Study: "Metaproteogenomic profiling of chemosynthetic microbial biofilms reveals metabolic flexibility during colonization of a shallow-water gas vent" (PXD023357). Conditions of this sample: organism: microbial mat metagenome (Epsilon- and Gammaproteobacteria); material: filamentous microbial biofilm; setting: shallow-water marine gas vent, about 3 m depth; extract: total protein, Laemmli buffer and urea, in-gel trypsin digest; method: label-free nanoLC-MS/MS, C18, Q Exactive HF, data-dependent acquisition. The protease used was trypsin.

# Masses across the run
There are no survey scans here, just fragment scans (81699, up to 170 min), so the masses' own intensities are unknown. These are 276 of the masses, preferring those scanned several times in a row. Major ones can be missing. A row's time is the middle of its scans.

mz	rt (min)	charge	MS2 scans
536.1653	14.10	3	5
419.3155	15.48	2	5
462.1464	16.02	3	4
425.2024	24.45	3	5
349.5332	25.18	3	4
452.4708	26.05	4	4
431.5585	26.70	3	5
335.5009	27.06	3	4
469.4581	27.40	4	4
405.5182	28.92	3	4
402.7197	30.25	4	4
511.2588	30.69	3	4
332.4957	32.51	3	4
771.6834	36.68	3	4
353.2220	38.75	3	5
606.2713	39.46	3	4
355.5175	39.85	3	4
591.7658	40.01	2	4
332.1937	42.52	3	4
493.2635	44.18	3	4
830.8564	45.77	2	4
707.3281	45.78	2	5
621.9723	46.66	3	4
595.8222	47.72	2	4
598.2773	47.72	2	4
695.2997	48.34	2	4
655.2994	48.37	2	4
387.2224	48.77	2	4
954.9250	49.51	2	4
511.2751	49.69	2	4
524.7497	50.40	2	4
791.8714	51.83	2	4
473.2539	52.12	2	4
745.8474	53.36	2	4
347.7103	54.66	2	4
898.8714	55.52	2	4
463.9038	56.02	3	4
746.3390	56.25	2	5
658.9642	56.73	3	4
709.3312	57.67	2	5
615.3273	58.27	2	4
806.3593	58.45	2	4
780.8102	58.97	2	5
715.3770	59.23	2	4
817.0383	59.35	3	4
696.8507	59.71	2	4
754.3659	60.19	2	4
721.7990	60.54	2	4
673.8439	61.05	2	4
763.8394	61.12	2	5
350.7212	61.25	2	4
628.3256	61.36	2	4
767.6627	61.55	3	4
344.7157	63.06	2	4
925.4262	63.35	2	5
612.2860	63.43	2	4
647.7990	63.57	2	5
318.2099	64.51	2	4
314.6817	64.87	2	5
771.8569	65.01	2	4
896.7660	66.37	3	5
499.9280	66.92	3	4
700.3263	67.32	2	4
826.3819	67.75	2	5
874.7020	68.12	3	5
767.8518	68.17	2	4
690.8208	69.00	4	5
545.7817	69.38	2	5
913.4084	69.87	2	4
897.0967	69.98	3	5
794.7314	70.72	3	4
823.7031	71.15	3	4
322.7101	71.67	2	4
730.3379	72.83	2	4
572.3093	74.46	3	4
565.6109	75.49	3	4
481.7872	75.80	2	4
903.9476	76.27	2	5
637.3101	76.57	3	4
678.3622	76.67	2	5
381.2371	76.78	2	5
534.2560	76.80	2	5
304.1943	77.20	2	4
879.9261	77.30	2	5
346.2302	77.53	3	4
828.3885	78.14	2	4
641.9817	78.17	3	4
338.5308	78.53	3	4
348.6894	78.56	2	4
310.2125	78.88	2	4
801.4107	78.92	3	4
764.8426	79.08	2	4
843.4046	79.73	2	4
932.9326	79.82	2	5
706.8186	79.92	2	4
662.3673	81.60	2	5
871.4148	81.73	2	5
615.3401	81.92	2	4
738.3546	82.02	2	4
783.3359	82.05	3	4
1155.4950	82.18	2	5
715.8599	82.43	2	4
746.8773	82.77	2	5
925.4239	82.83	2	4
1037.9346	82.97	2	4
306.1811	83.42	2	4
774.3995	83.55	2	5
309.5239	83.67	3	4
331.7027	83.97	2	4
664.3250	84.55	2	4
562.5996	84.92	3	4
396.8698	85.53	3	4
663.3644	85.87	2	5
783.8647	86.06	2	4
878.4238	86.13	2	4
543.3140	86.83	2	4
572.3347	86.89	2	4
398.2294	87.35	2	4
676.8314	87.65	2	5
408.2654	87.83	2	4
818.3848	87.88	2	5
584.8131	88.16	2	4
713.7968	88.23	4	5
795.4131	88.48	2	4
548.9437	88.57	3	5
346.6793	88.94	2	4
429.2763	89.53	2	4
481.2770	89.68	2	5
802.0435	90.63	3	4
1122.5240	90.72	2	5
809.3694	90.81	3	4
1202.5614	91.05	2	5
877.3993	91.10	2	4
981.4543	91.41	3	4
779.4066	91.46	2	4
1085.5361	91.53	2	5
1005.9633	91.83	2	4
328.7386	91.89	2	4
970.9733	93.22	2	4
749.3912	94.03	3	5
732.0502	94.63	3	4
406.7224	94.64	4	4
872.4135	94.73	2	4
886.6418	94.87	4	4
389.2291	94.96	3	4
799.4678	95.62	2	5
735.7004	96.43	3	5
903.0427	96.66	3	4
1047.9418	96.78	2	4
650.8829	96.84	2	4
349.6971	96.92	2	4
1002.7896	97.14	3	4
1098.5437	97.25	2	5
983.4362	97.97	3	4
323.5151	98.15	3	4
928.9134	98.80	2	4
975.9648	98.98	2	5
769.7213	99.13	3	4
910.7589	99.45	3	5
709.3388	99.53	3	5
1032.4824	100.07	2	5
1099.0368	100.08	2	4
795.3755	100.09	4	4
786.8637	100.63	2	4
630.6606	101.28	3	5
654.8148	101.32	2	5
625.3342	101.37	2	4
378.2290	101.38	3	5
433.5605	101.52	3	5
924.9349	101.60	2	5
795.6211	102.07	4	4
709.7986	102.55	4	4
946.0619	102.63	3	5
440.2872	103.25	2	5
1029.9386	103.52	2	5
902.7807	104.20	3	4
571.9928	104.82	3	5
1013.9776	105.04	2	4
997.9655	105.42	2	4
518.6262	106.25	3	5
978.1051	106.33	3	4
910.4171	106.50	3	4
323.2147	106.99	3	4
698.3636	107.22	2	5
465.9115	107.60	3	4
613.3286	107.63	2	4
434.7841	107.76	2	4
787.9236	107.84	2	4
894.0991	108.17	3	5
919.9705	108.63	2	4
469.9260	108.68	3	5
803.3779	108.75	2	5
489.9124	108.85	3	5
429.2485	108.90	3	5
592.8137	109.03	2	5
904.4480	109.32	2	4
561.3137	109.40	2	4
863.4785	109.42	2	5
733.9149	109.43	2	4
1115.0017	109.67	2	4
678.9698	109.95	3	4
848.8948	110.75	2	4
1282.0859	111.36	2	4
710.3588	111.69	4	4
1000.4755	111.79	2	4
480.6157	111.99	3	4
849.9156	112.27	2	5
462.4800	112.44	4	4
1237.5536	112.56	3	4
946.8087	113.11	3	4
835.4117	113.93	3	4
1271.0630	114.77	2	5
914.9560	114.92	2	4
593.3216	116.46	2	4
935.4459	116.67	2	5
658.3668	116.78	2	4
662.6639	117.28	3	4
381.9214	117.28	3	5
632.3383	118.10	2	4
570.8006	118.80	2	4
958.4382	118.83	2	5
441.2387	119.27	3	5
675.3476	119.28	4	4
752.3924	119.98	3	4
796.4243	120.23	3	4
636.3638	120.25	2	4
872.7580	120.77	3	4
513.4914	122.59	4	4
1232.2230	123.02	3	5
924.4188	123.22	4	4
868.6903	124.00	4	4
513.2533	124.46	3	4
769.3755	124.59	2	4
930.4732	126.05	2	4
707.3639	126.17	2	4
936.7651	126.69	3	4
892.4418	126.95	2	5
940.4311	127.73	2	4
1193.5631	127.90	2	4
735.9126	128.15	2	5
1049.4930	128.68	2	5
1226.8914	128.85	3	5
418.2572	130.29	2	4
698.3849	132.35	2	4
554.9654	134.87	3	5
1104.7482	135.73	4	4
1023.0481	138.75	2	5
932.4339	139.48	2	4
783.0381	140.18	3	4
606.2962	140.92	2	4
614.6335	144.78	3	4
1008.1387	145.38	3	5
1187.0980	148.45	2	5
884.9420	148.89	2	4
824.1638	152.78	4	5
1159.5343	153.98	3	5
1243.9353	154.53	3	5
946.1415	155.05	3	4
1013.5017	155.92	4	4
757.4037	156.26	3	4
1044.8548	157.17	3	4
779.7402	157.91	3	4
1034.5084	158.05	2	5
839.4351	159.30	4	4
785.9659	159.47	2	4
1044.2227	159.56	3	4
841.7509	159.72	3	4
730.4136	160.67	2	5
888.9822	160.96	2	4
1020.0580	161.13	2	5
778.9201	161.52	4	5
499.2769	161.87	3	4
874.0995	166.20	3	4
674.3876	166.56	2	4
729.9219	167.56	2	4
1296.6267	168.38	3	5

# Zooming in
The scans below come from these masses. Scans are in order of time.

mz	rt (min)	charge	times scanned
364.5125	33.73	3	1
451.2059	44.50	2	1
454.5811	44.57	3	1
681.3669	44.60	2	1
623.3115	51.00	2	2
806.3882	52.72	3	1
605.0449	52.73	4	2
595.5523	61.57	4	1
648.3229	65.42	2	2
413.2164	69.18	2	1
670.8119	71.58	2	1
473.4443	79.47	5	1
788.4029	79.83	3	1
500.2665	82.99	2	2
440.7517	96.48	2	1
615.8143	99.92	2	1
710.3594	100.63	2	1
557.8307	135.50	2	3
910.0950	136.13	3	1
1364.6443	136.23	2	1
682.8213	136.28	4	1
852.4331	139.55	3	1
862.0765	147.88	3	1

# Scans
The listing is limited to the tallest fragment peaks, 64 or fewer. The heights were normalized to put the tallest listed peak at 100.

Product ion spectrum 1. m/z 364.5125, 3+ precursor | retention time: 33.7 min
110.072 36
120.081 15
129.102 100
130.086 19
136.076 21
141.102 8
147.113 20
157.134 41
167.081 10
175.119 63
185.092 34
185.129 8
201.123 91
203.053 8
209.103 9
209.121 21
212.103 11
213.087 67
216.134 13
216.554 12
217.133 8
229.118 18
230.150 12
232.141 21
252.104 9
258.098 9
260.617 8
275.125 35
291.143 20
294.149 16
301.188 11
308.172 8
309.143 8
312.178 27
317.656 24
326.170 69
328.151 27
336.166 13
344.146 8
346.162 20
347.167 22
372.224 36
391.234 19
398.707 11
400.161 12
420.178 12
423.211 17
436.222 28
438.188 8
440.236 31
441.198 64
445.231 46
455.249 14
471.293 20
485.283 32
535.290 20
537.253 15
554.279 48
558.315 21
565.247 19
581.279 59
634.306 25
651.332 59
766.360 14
Explained peaks:
175.12,y1 +R
312.18,y2 +H
440.24,y3 +Q
554.28,y4 +N
651.33,y5 +P
766.36,y6 +D
213.09,b2 +PD
326.17,b3 +I
441.20,b4 +D
423.21,y3-NH3
537.25,y4-NH3
634.31,y5-NH3
317.66,y5-NH3^2
185.09,a2
344.15,internal DID
110.07,immonium H
ID: PDIDPNQHR
Estimated confidence: very strong

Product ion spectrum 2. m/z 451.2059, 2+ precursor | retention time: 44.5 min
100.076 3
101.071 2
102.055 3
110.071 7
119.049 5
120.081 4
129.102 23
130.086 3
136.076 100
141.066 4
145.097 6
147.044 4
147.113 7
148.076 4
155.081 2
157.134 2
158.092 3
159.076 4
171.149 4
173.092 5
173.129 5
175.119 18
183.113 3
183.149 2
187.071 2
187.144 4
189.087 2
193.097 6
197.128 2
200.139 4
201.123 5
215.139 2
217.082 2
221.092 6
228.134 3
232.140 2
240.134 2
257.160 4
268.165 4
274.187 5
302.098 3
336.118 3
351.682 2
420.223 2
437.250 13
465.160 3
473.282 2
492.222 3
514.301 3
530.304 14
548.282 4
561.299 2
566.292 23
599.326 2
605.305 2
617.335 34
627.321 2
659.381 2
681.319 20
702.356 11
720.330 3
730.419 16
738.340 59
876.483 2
Explained peaks:
175.12,y1 +R
274.19,y2 +V
437.25,y3 +Y
566.29,y4 +E
681.32,y5 +D
738.34,y6 +G
221.09,b2 +YG
336.12,b3 +D
465.16,b4 +E
158.09,y1-NH3
257.16,y2-NH3
420.22,y3-NH3
548.28,y4-H2O
720.33,y6-H2O
193.10,a2
302.10,internal GDE
102.06,immonium E
136.08,immonium Y
ID: YGDEYVR
Estimated confidence: very strong

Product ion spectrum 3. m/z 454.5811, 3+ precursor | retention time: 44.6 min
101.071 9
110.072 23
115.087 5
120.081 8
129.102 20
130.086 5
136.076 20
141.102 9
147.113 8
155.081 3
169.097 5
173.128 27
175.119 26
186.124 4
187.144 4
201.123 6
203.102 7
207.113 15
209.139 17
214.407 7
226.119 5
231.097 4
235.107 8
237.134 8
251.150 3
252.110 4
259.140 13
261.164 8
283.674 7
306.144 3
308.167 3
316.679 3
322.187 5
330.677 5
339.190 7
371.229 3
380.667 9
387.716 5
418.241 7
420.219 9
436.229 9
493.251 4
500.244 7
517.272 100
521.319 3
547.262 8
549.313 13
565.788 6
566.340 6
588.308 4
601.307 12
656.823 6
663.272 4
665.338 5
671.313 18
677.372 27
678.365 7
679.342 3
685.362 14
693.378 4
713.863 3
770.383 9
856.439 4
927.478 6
Explained peaks:
175.12,y1 +R
420.22,y4 +GST
517.27,y5 +P
259.14,y5^2
588.31,y6 +A
685.36,y7 +P
322.19,b3 +ALH
436.23,b4 +N
549.31,b5 +L
677.37,b6 +Q
339.19,b6^2
387.72,b7^2 +P
500.24,y5-NH3
330.68,b6-NH3^2
521.32,a5
141.10,internal PA-CO
155.08,internal PG
169.10,internal PA
226.12,internal QP
251.15,internal LH
252.11,internal HN
493.25,internal HNLQ
101.07,immonium Q
110.07,immonium H
ID: ALHNLQPAPGSTR
Estimated confidence: very strong

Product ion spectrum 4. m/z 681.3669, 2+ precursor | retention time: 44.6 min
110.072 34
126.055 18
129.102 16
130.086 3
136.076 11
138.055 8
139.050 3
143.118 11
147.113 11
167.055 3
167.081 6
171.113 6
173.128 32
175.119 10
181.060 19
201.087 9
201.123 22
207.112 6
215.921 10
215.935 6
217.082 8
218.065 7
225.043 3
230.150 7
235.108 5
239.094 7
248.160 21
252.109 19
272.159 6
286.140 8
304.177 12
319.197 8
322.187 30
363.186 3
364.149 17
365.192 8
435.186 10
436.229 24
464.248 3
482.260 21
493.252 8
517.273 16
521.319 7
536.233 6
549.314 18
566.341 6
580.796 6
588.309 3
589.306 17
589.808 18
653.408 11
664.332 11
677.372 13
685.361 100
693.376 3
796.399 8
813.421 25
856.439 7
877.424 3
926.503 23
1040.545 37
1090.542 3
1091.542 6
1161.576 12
Same neutral mass as scan 3, at another charge and at about the same time. Recurring here: that scan's b3, b4, b5, b6, y1, y5, y6 and y7.
Explained peaks:
175.12,y1 +R
517.27,y5
588.31,y6 +A
685.36,y7 +P
813.42,y8 +Q
926.50,y9 +L
1040.55,y10 +N
589.31,y11^2 +H
322.19,b3 +ALH
436.23,b4 +N
549.31,b5 +L
677.37,b6 +Q
796.40,y8-NH3
580.80,y11-NH3^2
304.18,b3-H2O
521.32,a5
252.11,internal HN
365.19,internal LHN
493.25,internal HNLQ
110.07,immonium H
589.81,y11^2+i
ID: ALHNLQPAPGSTR
Estimated confidence: very strong

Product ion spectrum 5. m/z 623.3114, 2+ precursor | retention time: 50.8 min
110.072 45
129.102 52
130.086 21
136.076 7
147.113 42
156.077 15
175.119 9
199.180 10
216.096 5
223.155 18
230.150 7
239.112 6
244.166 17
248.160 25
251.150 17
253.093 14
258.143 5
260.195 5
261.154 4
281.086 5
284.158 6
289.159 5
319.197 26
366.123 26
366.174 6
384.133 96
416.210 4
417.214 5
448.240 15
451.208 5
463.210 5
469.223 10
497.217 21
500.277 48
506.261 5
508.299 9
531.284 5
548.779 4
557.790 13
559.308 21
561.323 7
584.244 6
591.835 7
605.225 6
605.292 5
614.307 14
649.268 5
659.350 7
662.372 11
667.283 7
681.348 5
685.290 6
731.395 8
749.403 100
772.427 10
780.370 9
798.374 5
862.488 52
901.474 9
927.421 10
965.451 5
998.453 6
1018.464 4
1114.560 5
Explained peaks: none
ID: no reliable match

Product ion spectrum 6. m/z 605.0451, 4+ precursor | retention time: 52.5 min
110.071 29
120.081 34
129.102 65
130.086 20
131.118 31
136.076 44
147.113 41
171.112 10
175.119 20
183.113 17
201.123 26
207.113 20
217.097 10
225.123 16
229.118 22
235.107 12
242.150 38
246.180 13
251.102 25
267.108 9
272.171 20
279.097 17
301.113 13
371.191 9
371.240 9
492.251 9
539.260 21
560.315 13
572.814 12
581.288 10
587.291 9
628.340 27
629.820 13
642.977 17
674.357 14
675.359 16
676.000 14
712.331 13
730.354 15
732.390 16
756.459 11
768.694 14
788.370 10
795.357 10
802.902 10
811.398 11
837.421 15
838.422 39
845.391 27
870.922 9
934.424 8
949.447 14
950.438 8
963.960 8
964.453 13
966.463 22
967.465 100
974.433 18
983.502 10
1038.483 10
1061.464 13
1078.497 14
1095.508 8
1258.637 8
Explained peaks:
147.11,y1 +K
246.18,y2 +V
732.39,y7
581.29,y11^2
1258.64,y12 +P
629.82,y12^2
802.90,y16^2
963.96,y19^2 +NAH
642.98,y19^3
676.00,y20^3 +V
730.35,y21^3 +Y
768.69,y22^3 +D
229.12,b2 +ID
129.10,y1-H2O
130.09,y1-NH3
587.29,b5-H2O
201.12,a2
242.15,internal AAV
110.07,immonium H
136.08,immonium Y
ID: IDYVNAHGTSTPAN(deam)DKNETAAVK
Estimated confidence: strong

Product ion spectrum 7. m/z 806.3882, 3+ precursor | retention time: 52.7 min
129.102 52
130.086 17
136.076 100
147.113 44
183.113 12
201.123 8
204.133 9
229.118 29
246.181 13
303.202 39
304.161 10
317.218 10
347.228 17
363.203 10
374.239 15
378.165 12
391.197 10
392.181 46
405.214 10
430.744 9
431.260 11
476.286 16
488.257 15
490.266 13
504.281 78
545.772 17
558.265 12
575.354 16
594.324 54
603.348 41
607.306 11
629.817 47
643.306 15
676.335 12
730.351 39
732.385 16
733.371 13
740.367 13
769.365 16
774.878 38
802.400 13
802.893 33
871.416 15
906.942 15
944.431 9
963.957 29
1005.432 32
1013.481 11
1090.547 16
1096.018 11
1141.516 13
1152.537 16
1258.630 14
Same neutral mass as scan 6, in a different charge state and at about the same time. The peaks in common include scan 6's y1, y2, y7, y12, y12^2, y16^2, y19^2 and y21^3.
Explained peaks:
147.11,y1 +K
246.18,y2 +V
317.22,y3 +A
732.39,y7
430.74,y8^2 +K
488.26,y9^2 +D
1090.55,y10 +N(deam)
545.77,y10^2
1258.63,y12 +PA
629.82,y12^2
802.89,y16^2
871.42,y17^2 +H
906.94,y18^2 +A
963.96,y19^2 +N
1013.48,y20^2 +V
730.35,y21^3 +Y
1152.54,y22^2 +D
229.12,b2 +ID
392.18,b3 +Y
676.34,b6 +VNA
129.10,y1-H2O
130.09,y1-NH3
1141.52,b11-H2O
201.12,a2
378.17,internal DYV
136.08,immonium Y
ID: IDYVNAHGTSTPAN(deam)DKNETAAVK
Estimated confidence: moderate
Other candidates: IDYVNAHGTSTPANDKN(deam)ETAAVK (very weak)
The fragments leave the site open.

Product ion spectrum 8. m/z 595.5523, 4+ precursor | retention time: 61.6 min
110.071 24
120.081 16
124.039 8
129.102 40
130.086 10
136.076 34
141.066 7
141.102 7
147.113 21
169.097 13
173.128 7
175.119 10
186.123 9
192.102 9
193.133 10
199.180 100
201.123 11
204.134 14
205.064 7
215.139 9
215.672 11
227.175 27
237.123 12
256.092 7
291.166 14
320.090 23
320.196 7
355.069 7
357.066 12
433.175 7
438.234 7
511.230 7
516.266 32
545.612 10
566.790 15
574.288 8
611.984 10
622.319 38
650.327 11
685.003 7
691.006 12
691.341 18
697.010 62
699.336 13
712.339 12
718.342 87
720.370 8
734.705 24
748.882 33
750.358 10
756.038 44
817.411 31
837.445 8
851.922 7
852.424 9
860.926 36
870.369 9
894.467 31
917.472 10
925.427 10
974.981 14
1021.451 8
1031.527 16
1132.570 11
Explained peaks:
147.11,y1 +K
204.13,y2 +G
291.17,y3 +S
438.23,y4 +F
622.32,y6 +PS
837.45,y8 +SK
894.47,y9 +G
1031.53,y10 +H
516.27,y10^2
1132.57,y11 +T
566.79,y11^2
720.37,y14^2 +GHL
748.88,y15^2 +G
817.41,y16^2 +H
860.93,y17^2 +S
574.29,y17^3
917.47,y18^2 +L
611.98,y18^3
974.98,y19^2 +D
650.33,y19^3
699.34,y20^3 +M(ox)
718.34,y21^3 +G
756.04,y22^3 +L
227.18,b2 +IL
697.01,b20^3
129.10,y1-H2O
130.09,y1-NH3
186.12,y2-H2O
851.92,y17-H2O^2
199.18,a2
173.13,internal LS-CO
201.12,internal LS
205.06,internal GM(ox)
215.14,internal LT
320.09,internal GM(ox)D
433.18,internal LGM(ox)D
110.07,immonium H
120.08,immonium F
852.42,y17-H2O^2+i
ID: ILGM(ox)DLSHGGHLTHGSKPSFSGK
Estimated confidence: very strong

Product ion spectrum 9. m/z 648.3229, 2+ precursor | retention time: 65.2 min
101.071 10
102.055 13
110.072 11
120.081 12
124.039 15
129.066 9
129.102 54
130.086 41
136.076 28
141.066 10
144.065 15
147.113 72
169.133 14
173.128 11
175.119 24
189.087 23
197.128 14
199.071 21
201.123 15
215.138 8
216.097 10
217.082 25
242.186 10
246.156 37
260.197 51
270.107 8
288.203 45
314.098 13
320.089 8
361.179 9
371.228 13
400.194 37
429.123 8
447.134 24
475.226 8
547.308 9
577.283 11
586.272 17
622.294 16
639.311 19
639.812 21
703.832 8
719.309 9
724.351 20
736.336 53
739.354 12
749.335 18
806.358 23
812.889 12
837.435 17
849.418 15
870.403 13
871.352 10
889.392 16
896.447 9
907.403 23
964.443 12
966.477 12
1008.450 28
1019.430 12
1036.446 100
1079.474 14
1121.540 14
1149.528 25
Explained peaks:
147.11,y1 +K
260.20,y2 +L
547.31,y5 +GTE
896.45,y7 +WY
400.19,b3 +RQD
586.27,b4 +W
749.34,b5 +Y
806.36,b6 +G
907.40,b7 +T
1036.45,b8 +E
1149.53,b9 +L
129.10,y1-H2O
130.09,y1-NH3
242.19,y2-H2O
371.23,y3-H2O
889.39,b7-H2O
1008.45,a8
1121.54,a9
639.31,precursor-H2O^2
639.81,precursor-NH3^2
101.07,immonium Q
102.06,immonium E
136.08,immonium Y
ID: RQDWYGTELK
Estimated confidence: very strong

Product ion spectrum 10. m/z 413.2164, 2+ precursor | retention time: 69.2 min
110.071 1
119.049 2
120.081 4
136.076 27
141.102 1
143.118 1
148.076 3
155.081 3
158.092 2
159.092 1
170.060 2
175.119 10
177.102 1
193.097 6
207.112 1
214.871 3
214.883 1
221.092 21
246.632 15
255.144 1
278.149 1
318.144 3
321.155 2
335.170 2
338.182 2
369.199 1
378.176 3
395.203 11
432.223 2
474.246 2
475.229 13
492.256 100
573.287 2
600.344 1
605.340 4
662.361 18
Explained peaks:
175.12,y1 +R
338.18,y2 +Y
395.20,y3 +G
492.26,y4 +P
246.63,y4^2
605.34,y5 +I
662.36,y6 +G
221.09,b2 +YG
158.09,y1-NH3
321.16,y2-NH3
378.18,y3-NH3
474.25,y4-H2O
475.23,y4-NH3
193.10,a2
155.08,internal PG
318.14,internal PGY
136.08,immonium Y
ID: YGIPGYR
Estimated confidence: strong

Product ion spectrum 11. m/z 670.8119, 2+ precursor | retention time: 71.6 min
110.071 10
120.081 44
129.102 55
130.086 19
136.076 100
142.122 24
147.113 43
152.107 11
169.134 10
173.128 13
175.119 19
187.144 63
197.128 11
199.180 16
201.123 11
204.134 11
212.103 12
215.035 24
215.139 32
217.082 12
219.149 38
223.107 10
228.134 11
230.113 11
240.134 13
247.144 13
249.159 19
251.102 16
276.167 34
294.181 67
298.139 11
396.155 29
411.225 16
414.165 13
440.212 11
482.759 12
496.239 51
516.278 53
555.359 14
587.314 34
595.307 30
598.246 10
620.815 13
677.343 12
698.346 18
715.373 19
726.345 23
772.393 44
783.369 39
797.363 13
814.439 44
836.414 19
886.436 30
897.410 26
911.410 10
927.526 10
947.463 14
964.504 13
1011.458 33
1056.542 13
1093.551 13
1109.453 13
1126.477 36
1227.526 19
Explained peaks:
147.11,y1 +K
294.18,y2 +F
496.24,y4 +SD
595.31,y5 +V
726.35,y6 +M
783.37,y7 +G
897.41,y8 +N
1011.46,y9 +N
1126.48,y10 +D
1227.53,y11 +T
215.14,b2 +LT
129.10,y1-H2O
130.09,y1-NH3
1109.45,y10-NH3
197.13,b2-H2O
598.25,b6-NH3
187.14,a2
120.08,immonium F
ID: LTDNNGMVSDFK
Estimated confidence: very strong

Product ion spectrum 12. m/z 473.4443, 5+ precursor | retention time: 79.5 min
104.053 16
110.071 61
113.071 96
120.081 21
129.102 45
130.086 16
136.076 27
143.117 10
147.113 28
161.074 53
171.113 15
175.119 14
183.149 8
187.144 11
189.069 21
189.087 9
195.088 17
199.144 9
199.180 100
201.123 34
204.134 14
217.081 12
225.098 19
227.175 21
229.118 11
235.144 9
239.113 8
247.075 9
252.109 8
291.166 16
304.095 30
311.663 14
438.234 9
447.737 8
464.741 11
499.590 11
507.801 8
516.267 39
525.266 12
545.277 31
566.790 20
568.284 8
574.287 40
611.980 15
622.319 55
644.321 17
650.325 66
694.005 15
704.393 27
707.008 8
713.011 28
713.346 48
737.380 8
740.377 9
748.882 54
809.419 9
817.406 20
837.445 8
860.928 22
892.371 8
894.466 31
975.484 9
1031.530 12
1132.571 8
Relative to scan 8, the neutral mass is about 15.99 Da lighter. Shared peaks include scan 8's y11, y11^2, y15^2, y16^2, y17^2, y17^3, y18^3 and y19^3. Shifted by that mass, divided by the ion's charge: scan 8's y20^3 to 694.01, y21^3 to 713.01.
Explained peaks:
147.11,y1 +K
204.13,y2 +G
291.17,y3 +S
438.23,y4 +F
525.27,y5 +S
622.32,y6 +P
311.66,y6^2
837.45,y8 +SK
894.47,y9 +G
447.74,y9^2
1031.53,y10 +H
516.27,y10^2
1132.57,y11 +T
566.79,y11^2
748.88,y15^2
499.59,y15^3
817.41,y16^2 +H
545.28,y16^3
860.93,y17^2 +S
574.29,y17^3
611.98,y18^3 +L
650.33,y19^3 +D
694.01,y20^3 +M
713.01,y21^3 +G
227.18,b2 +IL
129.10,y1-H2O
130.09,y1-NH3
199.18,a2
143.12,internal LG-CO
161.07,internal GM-CO
171.11,internal LG
189.07,internal GM
195.09,internal HG
201.12,internal LS
225.10,internal SH
229.12,internal DL
239.11,internal TH
247.08,internal MD
252.11,internal HGG
304.10,internal GMD
104.05,immonium M
110.07,immonium H
120.08,immonium F
713.35,y21^3+i
ID: ILGMDLSHGGHLTHGSKPSFSGK
Estimated confidence: very strong

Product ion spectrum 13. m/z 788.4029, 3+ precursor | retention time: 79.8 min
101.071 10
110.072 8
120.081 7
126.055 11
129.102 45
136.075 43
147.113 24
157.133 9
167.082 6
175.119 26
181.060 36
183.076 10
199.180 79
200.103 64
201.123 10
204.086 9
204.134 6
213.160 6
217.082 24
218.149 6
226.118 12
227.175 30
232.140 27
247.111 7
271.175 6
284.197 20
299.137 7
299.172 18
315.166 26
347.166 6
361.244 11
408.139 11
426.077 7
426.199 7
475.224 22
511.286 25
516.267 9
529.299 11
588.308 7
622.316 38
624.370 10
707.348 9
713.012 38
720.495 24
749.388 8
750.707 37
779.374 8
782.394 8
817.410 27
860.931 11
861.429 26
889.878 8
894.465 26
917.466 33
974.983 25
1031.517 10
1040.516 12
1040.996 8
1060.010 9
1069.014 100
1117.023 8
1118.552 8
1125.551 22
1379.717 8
The same neutral mass as scan 12, at another charge and at about the same time. Recurring here: scan 12's y2, y6, y9, y10, y10^2, y16^2, y17^2 and y21^3.
Explained peaks:
147.11,y1 +K
204.13,y2 +G
622.32,y6
894.47,y9 +GSK
1031.52,y10 +H
516.27,y10^2
817.41,y16^2
860.93,y17^2 +S
917.47,y18^2 +L
974.98,y19^2 +D
1040.52,y20^2 +M
1069.01,y21^2 +G
713.01,y21^3
1125.55,y22^2 +L
750.71,y22^3
227.18,b2 +IL
284.20,b3 +G
1118.55,b11
129.10,y1-H2O
1060.01,y21-H2O^2
199.18,a2
782.39,precursor-H2O^3
201.12,internal LS
110.07,immonium H
120.08,immonium F
ID: ILGMDLSHGGHLTHGSKPSFSGK
Estimated confidence: very strong

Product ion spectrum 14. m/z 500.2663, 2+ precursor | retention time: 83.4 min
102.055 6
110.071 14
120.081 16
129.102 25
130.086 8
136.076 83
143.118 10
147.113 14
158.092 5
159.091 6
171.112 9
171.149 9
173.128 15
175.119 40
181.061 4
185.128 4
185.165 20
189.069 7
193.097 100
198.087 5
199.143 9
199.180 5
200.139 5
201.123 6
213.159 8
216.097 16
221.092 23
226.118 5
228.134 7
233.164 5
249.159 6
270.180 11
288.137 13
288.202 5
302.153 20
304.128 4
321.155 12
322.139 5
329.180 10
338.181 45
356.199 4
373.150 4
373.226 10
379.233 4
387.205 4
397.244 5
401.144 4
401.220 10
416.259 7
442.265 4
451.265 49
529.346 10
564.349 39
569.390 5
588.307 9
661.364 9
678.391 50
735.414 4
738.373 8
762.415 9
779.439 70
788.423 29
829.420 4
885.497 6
Explained peaks:
175.12,y1 +R
338.18,y2 +Y
451.27,y3 +L
564.35,y4 +L
678.39,y5 +N
779.44,y6 +T
221.09,b2 +GY
322.14,b3 +T
158.09,y1-NH3
321.16,y2-NH3
661.36,y5-NH3
762.42,y6-NH3
304.13,b3-H2O
193.10,a2
198.09,internal TN-H2O
200.14,internal NL-CO
216.10,internal TN
228.13,internal NL
329.18,internal TNL
442.27,internal TNLL
136.08,immonium Y
ID: GYTNLLYR
Estimated confidence: strong

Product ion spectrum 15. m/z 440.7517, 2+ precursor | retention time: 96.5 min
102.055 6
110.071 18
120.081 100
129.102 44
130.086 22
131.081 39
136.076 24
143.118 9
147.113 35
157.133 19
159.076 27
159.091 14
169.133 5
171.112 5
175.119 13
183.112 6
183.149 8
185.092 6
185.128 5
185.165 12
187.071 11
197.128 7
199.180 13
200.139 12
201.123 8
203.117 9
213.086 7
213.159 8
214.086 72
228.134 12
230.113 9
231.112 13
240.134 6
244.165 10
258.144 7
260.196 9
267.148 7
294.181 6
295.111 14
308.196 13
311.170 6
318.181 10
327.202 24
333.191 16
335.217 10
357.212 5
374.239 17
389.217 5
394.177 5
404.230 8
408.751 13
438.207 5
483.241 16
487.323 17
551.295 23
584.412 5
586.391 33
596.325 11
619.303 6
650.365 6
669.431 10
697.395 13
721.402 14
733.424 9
Explained peaks:
147.11,y1 +K
260.20,y2 +I
374.24,y3 +N
487.32,y4 +I
244.17,y4^2
586.39,y5 +V
733.42,y6 +M(ox)
295.11,b2 +FM(ox)
394.18,b3 +V
129.10,y1-H2O
130.09,y1-NH3
357.21,y3-NH3
669.43,y6-CH4SO
231.11,b2-CH4SO
408.75,precursor-CH4SO^2
327.20,internal VIN
120.08,immonium F
ID: FM(ox)VINIK
Estimated confidence: very strong

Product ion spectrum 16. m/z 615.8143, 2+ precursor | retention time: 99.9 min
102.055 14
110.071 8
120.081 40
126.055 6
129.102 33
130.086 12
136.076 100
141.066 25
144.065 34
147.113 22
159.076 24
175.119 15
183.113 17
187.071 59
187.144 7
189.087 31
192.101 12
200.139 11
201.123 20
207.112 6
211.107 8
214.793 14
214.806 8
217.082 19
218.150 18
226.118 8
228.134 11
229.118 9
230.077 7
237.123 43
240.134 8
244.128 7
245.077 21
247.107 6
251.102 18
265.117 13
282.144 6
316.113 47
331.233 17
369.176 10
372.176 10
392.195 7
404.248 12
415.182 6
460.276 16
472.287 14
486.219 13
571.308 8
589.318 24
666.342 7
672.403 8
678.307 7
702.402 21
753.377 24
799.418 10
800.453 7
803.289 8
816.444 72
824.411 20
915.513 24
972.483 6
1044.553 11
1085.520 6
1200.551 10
Explained peaks:
147.11,y1 +K
218.15,y2 +A
331.23,y3 +L
460.28,y4 +E
589.32,y5 +E
702.40,y6 +L
816.44,y7 +N
915.51,y8 +V
1044.55,y9 +E
187.07,b2 +AD
316.11,b3 +E
415.18,b4 +V
129.10,y1-H2O
130.09,y1-NH3
200.14,y2-H2O
201.12,y2-NH3
571.31,y5-H2O
799.42,y7-NH3
159.08,a2
372.18,internal LEE
486.22,internal NLEE
102.06,immonium E
ID: ADEVNLEELAK
Estimated confidence: very strong

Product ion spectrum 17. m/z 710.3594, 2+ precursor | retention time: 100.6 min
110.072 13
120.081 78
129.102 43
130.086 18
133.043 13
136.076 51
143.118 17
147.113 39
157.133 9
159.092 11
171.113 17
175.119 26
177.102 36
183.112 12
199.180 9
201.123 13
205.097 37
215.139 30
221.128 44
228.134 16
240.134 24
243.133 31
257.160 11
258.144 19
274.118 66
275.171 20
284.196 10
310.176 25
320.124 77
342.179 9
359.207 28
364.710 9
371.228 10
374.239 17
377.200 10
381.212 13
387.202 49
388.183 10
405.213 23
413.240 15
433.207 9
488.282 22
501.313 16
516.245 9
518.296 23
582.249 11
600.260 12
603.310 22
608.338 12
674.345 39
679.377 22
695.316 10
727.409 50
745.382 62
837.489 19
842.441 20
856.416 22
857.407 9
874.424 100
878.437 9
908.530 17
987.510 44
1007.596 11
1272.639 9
Explained peaks:
147.11,y1 +K
275.17,y2 +Q
374.24,y3 +V
488.28,y4 +N
603.31,y5 +D
674.35,y6 +A
745.38,y7 +A
874.42,y8 +E
987.51,y9 +I
1272.64,y12 +GN(deam)L
205.10,b2 +FG
320.12,b3 +N(deam)
433.21,b4 +L
129.10,y1-H2O
130.09,y1-NH3
257.16,y2-H2O
258.14,y2-NH3
856.42,y8-H2O
177.10,a2
405.21,a4
215.14,internal IE-CO
228.13,internal VQ
243.13,internal IE
342.18,internal NVQ
120.08,immonium F
ID: FGN(deam)LIEAADNVQK
Estimated confidence: very strong

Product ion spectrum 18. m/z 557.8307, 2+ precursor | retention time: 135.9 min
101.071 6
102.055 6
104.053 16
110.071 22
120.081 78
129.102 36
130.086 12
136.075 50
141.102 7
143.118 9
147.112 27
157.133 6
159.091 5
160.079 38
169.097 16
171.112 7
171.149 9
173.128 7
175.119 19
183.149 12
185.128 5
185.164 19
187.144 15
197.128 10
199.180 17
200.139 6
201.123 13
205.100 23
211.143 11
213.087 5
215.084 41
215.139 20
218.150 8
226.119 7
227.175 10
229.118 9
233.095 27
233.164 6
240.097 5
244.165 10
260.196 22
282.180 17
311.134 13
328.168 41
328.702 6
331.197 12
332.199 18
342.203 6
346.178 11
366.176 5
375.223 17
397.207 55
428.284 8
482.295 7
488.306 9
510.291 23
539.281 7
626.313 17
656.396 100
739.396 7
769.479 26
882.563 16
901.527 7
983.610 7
Explained peaks:
147.11,y1 +K
260.20,y2 +L
375.22,y3 +D
488.31,y4 +I
656.40,y6 +PA
328.70,y6^2
769.48,y7 +L
882.56,y8 +I
983.61,y9 +T
233.10,b2 +MT
346.18,b3 +I
129.10,y1-H2O
130.09,y1-NH3
215.08,b2-H2O
328.17,b3-H2O
205.10,a2
282.18,internal LPA
342.20,internal IDL
397.21,internal PAID
510.29,internal PAIDL
104.05,immonium M
ID: MTILPAIDLK
Estimated confidence: very strong

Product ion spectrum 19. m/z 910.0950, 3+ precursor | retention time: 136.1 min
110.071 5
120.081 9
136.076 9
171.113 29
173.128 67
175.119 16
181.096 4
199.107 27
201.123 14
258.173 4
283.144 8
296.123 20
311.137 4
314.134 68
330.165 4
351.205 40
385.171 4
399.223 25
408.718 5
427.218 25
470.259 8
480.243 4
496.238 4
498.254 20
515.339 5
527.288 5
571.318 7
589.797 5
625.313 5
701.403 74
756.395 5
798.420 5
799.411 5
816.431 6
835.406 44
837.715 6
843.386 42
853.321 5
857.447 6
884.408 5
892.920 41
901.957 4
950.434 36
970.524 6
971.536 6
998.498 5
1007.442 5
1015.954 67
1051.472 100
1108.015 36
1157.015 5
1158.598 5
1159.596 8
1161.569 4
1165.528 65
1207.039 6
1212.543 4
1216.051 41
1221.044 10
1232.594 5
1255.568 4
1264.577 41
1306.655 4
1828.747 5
Explained peaks:
175.12,y1 +R
515.34,y4 +ALR
258.17,y4^2
701.40,y6 +GE
351.21,y6^2
816.43,y7 +N(deam)
408.72,y7^2
589.80,y10^2 +YAQ
625.31,y11^2 +A
1216.05,y21^2
1264.58,y22^2 +P
843.39,y22^3
201.12,b2 +SI
798.42,y7-H2O
799.41,y7-NH3
998.50,y9-NH3
1161.57,y10-NH3
1232.59,y11-NH3
1207.04,y21-H2O^2
1255.57,y22-H2O^2
173.13,a2
399.22,internal VDLA
120.08,immonium F
136.08,immonium Y
ID: SIPVDLAM(ox)DDC(cam)FVAYAQN(deam)GEALRR
Estimated confidence: strong

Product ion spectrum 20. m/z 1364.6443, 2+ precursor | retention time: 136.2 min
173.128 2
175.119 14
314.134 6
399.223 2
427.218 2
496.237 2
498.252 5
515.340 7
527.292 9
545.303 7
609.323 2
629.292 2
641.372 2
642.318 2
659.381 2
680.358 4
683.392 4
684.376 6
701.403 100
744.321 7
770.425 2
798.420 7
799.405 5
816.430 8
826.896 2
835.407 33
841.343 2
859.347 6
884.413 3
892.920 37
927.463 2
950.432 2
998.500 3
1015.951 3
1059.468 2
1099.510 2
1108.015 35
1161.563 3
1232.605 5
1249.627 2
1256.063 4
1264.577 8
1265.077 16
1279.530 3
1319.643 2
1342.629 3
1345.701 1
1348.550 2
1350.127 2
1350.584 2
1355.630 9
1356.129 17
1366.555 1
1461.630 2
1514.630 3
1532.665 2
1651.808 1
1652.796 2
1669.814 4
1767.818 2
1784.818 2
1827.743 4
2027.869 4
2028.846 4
Same neutral mass as scan 19, in a different charge state and at about the same time. Shared peaks include that scan's y1, y4, y6, y7 and y22^2.
Explained peaks:
175.12,y1 +R
515.34,y4 +ALR
701.40,y6 +GE
816.43,y7 +N(deam)
1249.63,y11
1264.58,y22^2
2027.87,b18
683.39,y6-H2O
684.38,y6-NH3
798.42,y7-H2O
799.41,y7-NH3
927.46,y8-NH3
998.50,y9-NH3
1161.56,y10-NH3
1232.61,y11-NH3
1256.06,y22-NH3^2
1461.63,b13-H2O
1532.67,b14-H2O
173.13,a2
1355.63,precursor-H2O^2
1356.13,precursor-NH3^2
399.22,internal VDLA
1265.08,y22^2+i
ID: SIPVDLAM(ox)DDC(cam)FVAYAQN(deam)GEALRR
Estimated confidence: strong

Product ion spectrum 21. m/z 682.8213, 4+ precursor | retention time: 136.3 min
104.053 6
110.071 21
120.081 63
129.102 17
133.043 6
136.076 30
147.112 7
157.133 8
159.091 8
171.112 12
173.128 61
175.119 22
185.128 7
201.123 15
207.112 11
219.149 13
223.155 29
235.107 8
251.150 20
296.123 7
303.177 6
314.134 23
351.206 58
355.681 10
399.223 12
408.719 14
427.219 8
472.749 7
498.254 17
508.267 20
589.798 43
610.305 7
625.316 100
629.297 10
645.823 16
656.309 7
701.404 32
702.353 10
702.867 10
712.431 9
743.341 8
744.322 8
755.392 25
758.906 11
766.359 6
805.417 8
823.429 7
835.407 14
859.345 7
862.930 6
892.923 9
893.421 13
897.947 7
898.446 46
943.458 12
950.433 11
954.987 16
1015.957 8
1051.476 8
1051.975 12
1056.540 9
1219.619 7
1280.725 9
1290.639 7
Same neutral mass as scan 19, at another charge and at about the same time. The peaks in common include scan 19's b2, y1, y6, y6^2, y7^2, y10^2 and y11^2.
Explained peaks:
175.12,y1 +R
701.40,y6
351.21,y6^2
408.72,y7^2 +N(deam)
472.75,y8^2 +Q
508.27,y9^2 +A
589.80,y10^2 +Y
625.32,y11^2 +A
201.12,b2 +SI
173.13,a2
157.13,internal LA-CO
171.11,internal VA
185.13,internal LA
207.11,internal AY-CO
235.11,internal AY
399.22,internal VDLA
104.05,immonium M
120.08,immonium F
133.04,immonium C(cam)
136.08,immonium Y
ID: SIPVDLAM(ox)DDC(cam)FVAYAQN(deam)GEALRR
Estimated confidence: strong

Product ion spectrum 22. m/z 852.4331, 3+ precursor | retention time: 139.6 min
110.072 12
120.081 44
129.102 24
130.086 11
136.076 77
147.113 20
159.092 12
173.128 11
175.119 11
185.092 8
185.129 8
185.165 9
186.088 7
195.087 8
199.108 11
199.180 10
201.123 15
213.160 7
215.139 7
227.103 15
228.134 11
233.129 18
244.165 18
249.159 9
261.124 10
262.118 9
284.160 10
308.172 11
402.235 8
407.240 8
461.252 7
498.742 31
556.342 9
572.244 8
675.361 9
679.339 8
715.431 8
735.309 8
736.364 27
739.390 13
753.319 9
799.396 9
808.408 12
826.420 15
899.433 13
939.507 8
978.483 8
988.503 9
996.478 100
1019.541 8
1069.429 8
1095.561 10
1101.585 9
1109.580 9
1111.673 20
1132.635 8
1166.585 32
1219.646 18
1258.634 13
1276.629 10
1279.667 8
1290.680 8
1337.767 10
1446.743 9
Explained peaks:
147.11,y1 +K
244.17,y2 +P
402.24,y4 +SA
679.34,y7 +GGY
736.36,y8 +G
899.43,y9 +Y
996.48,y10 +P
498.74,y10^2
1166.59,y12 +GL
1279.67,y13 +L
195.09,b2 +GH
308.17,b3 +L
407.24,b4 +V
739.39,b7 +FNA
826.42,b8 +S
939.51,b9 +I
1276.63,b12 +SSY
1446.74,b14 +LG
129.10,y1-H2O
130.09,y1-NH3
808.41,b8-H2O
461.25,b9-H2O^2
1095.56,b11-H2O
173.13,internal SI-CO
185.17,internal LV-CO
186.09,internal NA
201.12,internal SI
213.16,internal LV
233.13,internal PY-CO
261.12,internal PY
262.12,internal FN
110.07,immonium H
120.08,immonium F
136.08,immonium Y
ID: GHLVFNASISSYLGLPYGGGYSAPK
Estimated confidence: very strong

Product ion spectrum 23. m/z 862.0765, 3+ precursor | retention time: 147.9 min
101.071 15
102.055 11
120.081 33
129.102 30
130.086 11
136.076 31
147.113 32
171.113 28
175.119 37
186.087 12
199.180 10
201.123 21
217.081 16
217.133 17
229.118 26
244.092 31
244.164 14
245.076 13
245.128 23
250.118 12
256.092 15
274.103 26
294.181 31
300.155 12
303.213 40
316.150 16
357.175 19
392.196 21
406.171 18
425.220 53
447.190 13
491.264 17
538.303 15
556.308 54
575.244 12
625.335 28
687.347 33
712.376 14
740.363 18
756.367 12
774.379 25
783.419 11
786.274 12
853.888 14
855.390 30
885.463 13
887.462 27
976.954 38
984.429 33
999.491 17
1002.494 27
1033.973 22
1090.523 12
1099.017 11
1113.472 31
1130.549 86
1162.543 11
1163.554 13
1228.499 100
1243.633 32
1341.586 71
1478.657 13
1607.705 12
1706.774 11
Explained peaks:
175.12,y1 +R
303.21,y2 +K
712.38,y5 +FFD
783.42,y6 +A
999.49,y8 +DT
1162.54,y9 +Y
171.11,b2 +LG
300.16,b3 +E
102.06,immonium E
120.08,immonium F
136.08,immonium Y
1163.55,y9+i
ID: LGESPFFVVEADEYDTAFFDKR selected as M+2
Estimated confidence: strong

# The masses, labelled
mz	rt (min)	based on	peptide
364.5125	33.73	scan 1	PDIDPNQHR
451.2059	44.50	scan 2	YGDEYVR
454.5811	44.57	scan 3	ALHNLQPAPGSTR
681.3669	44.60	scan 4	ALHNLQPAPGSTR
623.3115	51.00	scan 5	unlabelled
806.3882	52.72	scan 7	IDYVNAHGTSTPAN(deam)DKNETAAVK (site uncertain)
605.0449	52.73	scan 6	IDYVNAHGTSTPAN(deam)DKNETAAVK
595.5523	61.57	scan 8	ILGM(ox)DLSHGGHLTHGSKPSFSGK
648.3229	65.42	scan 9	RQDWYGTELK
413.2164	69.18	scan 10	YGIPGYR
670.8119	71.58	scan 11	LTDNNGMVSDFK
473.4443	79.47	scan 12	ILGMDLSHGGHLTHGSKPSFSGK
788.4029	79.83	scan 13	ILGMDLSHGGHLTHGSKPSFSGK
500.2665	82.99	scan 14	GYTNLLYR
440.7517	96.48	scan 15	FM(ox)VINIK
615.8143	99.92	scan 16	ADEVNLEELAK
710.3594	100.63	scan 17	FGN(deam)LIEAADNVQK
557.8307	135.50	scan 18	MTILPAIDLK
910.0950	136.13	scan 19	SIPVDLAM(ox)DDC(cam)FVAYAQN(deam)GEALRR
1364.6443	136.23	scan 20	SIPVDLAM(ox)DDC(cam)FVAYAQN(deam)GEALRR
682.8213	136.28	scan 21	SIPVDLAM(ox)DDC(cam)FVAYAQN(deam)GEALRR
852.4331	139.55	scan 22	GHLVFNASISSYLGLPYGGGYSAPK
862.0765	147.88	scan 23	LGESPFFVVEADEYDTAFFDKR selected as M+2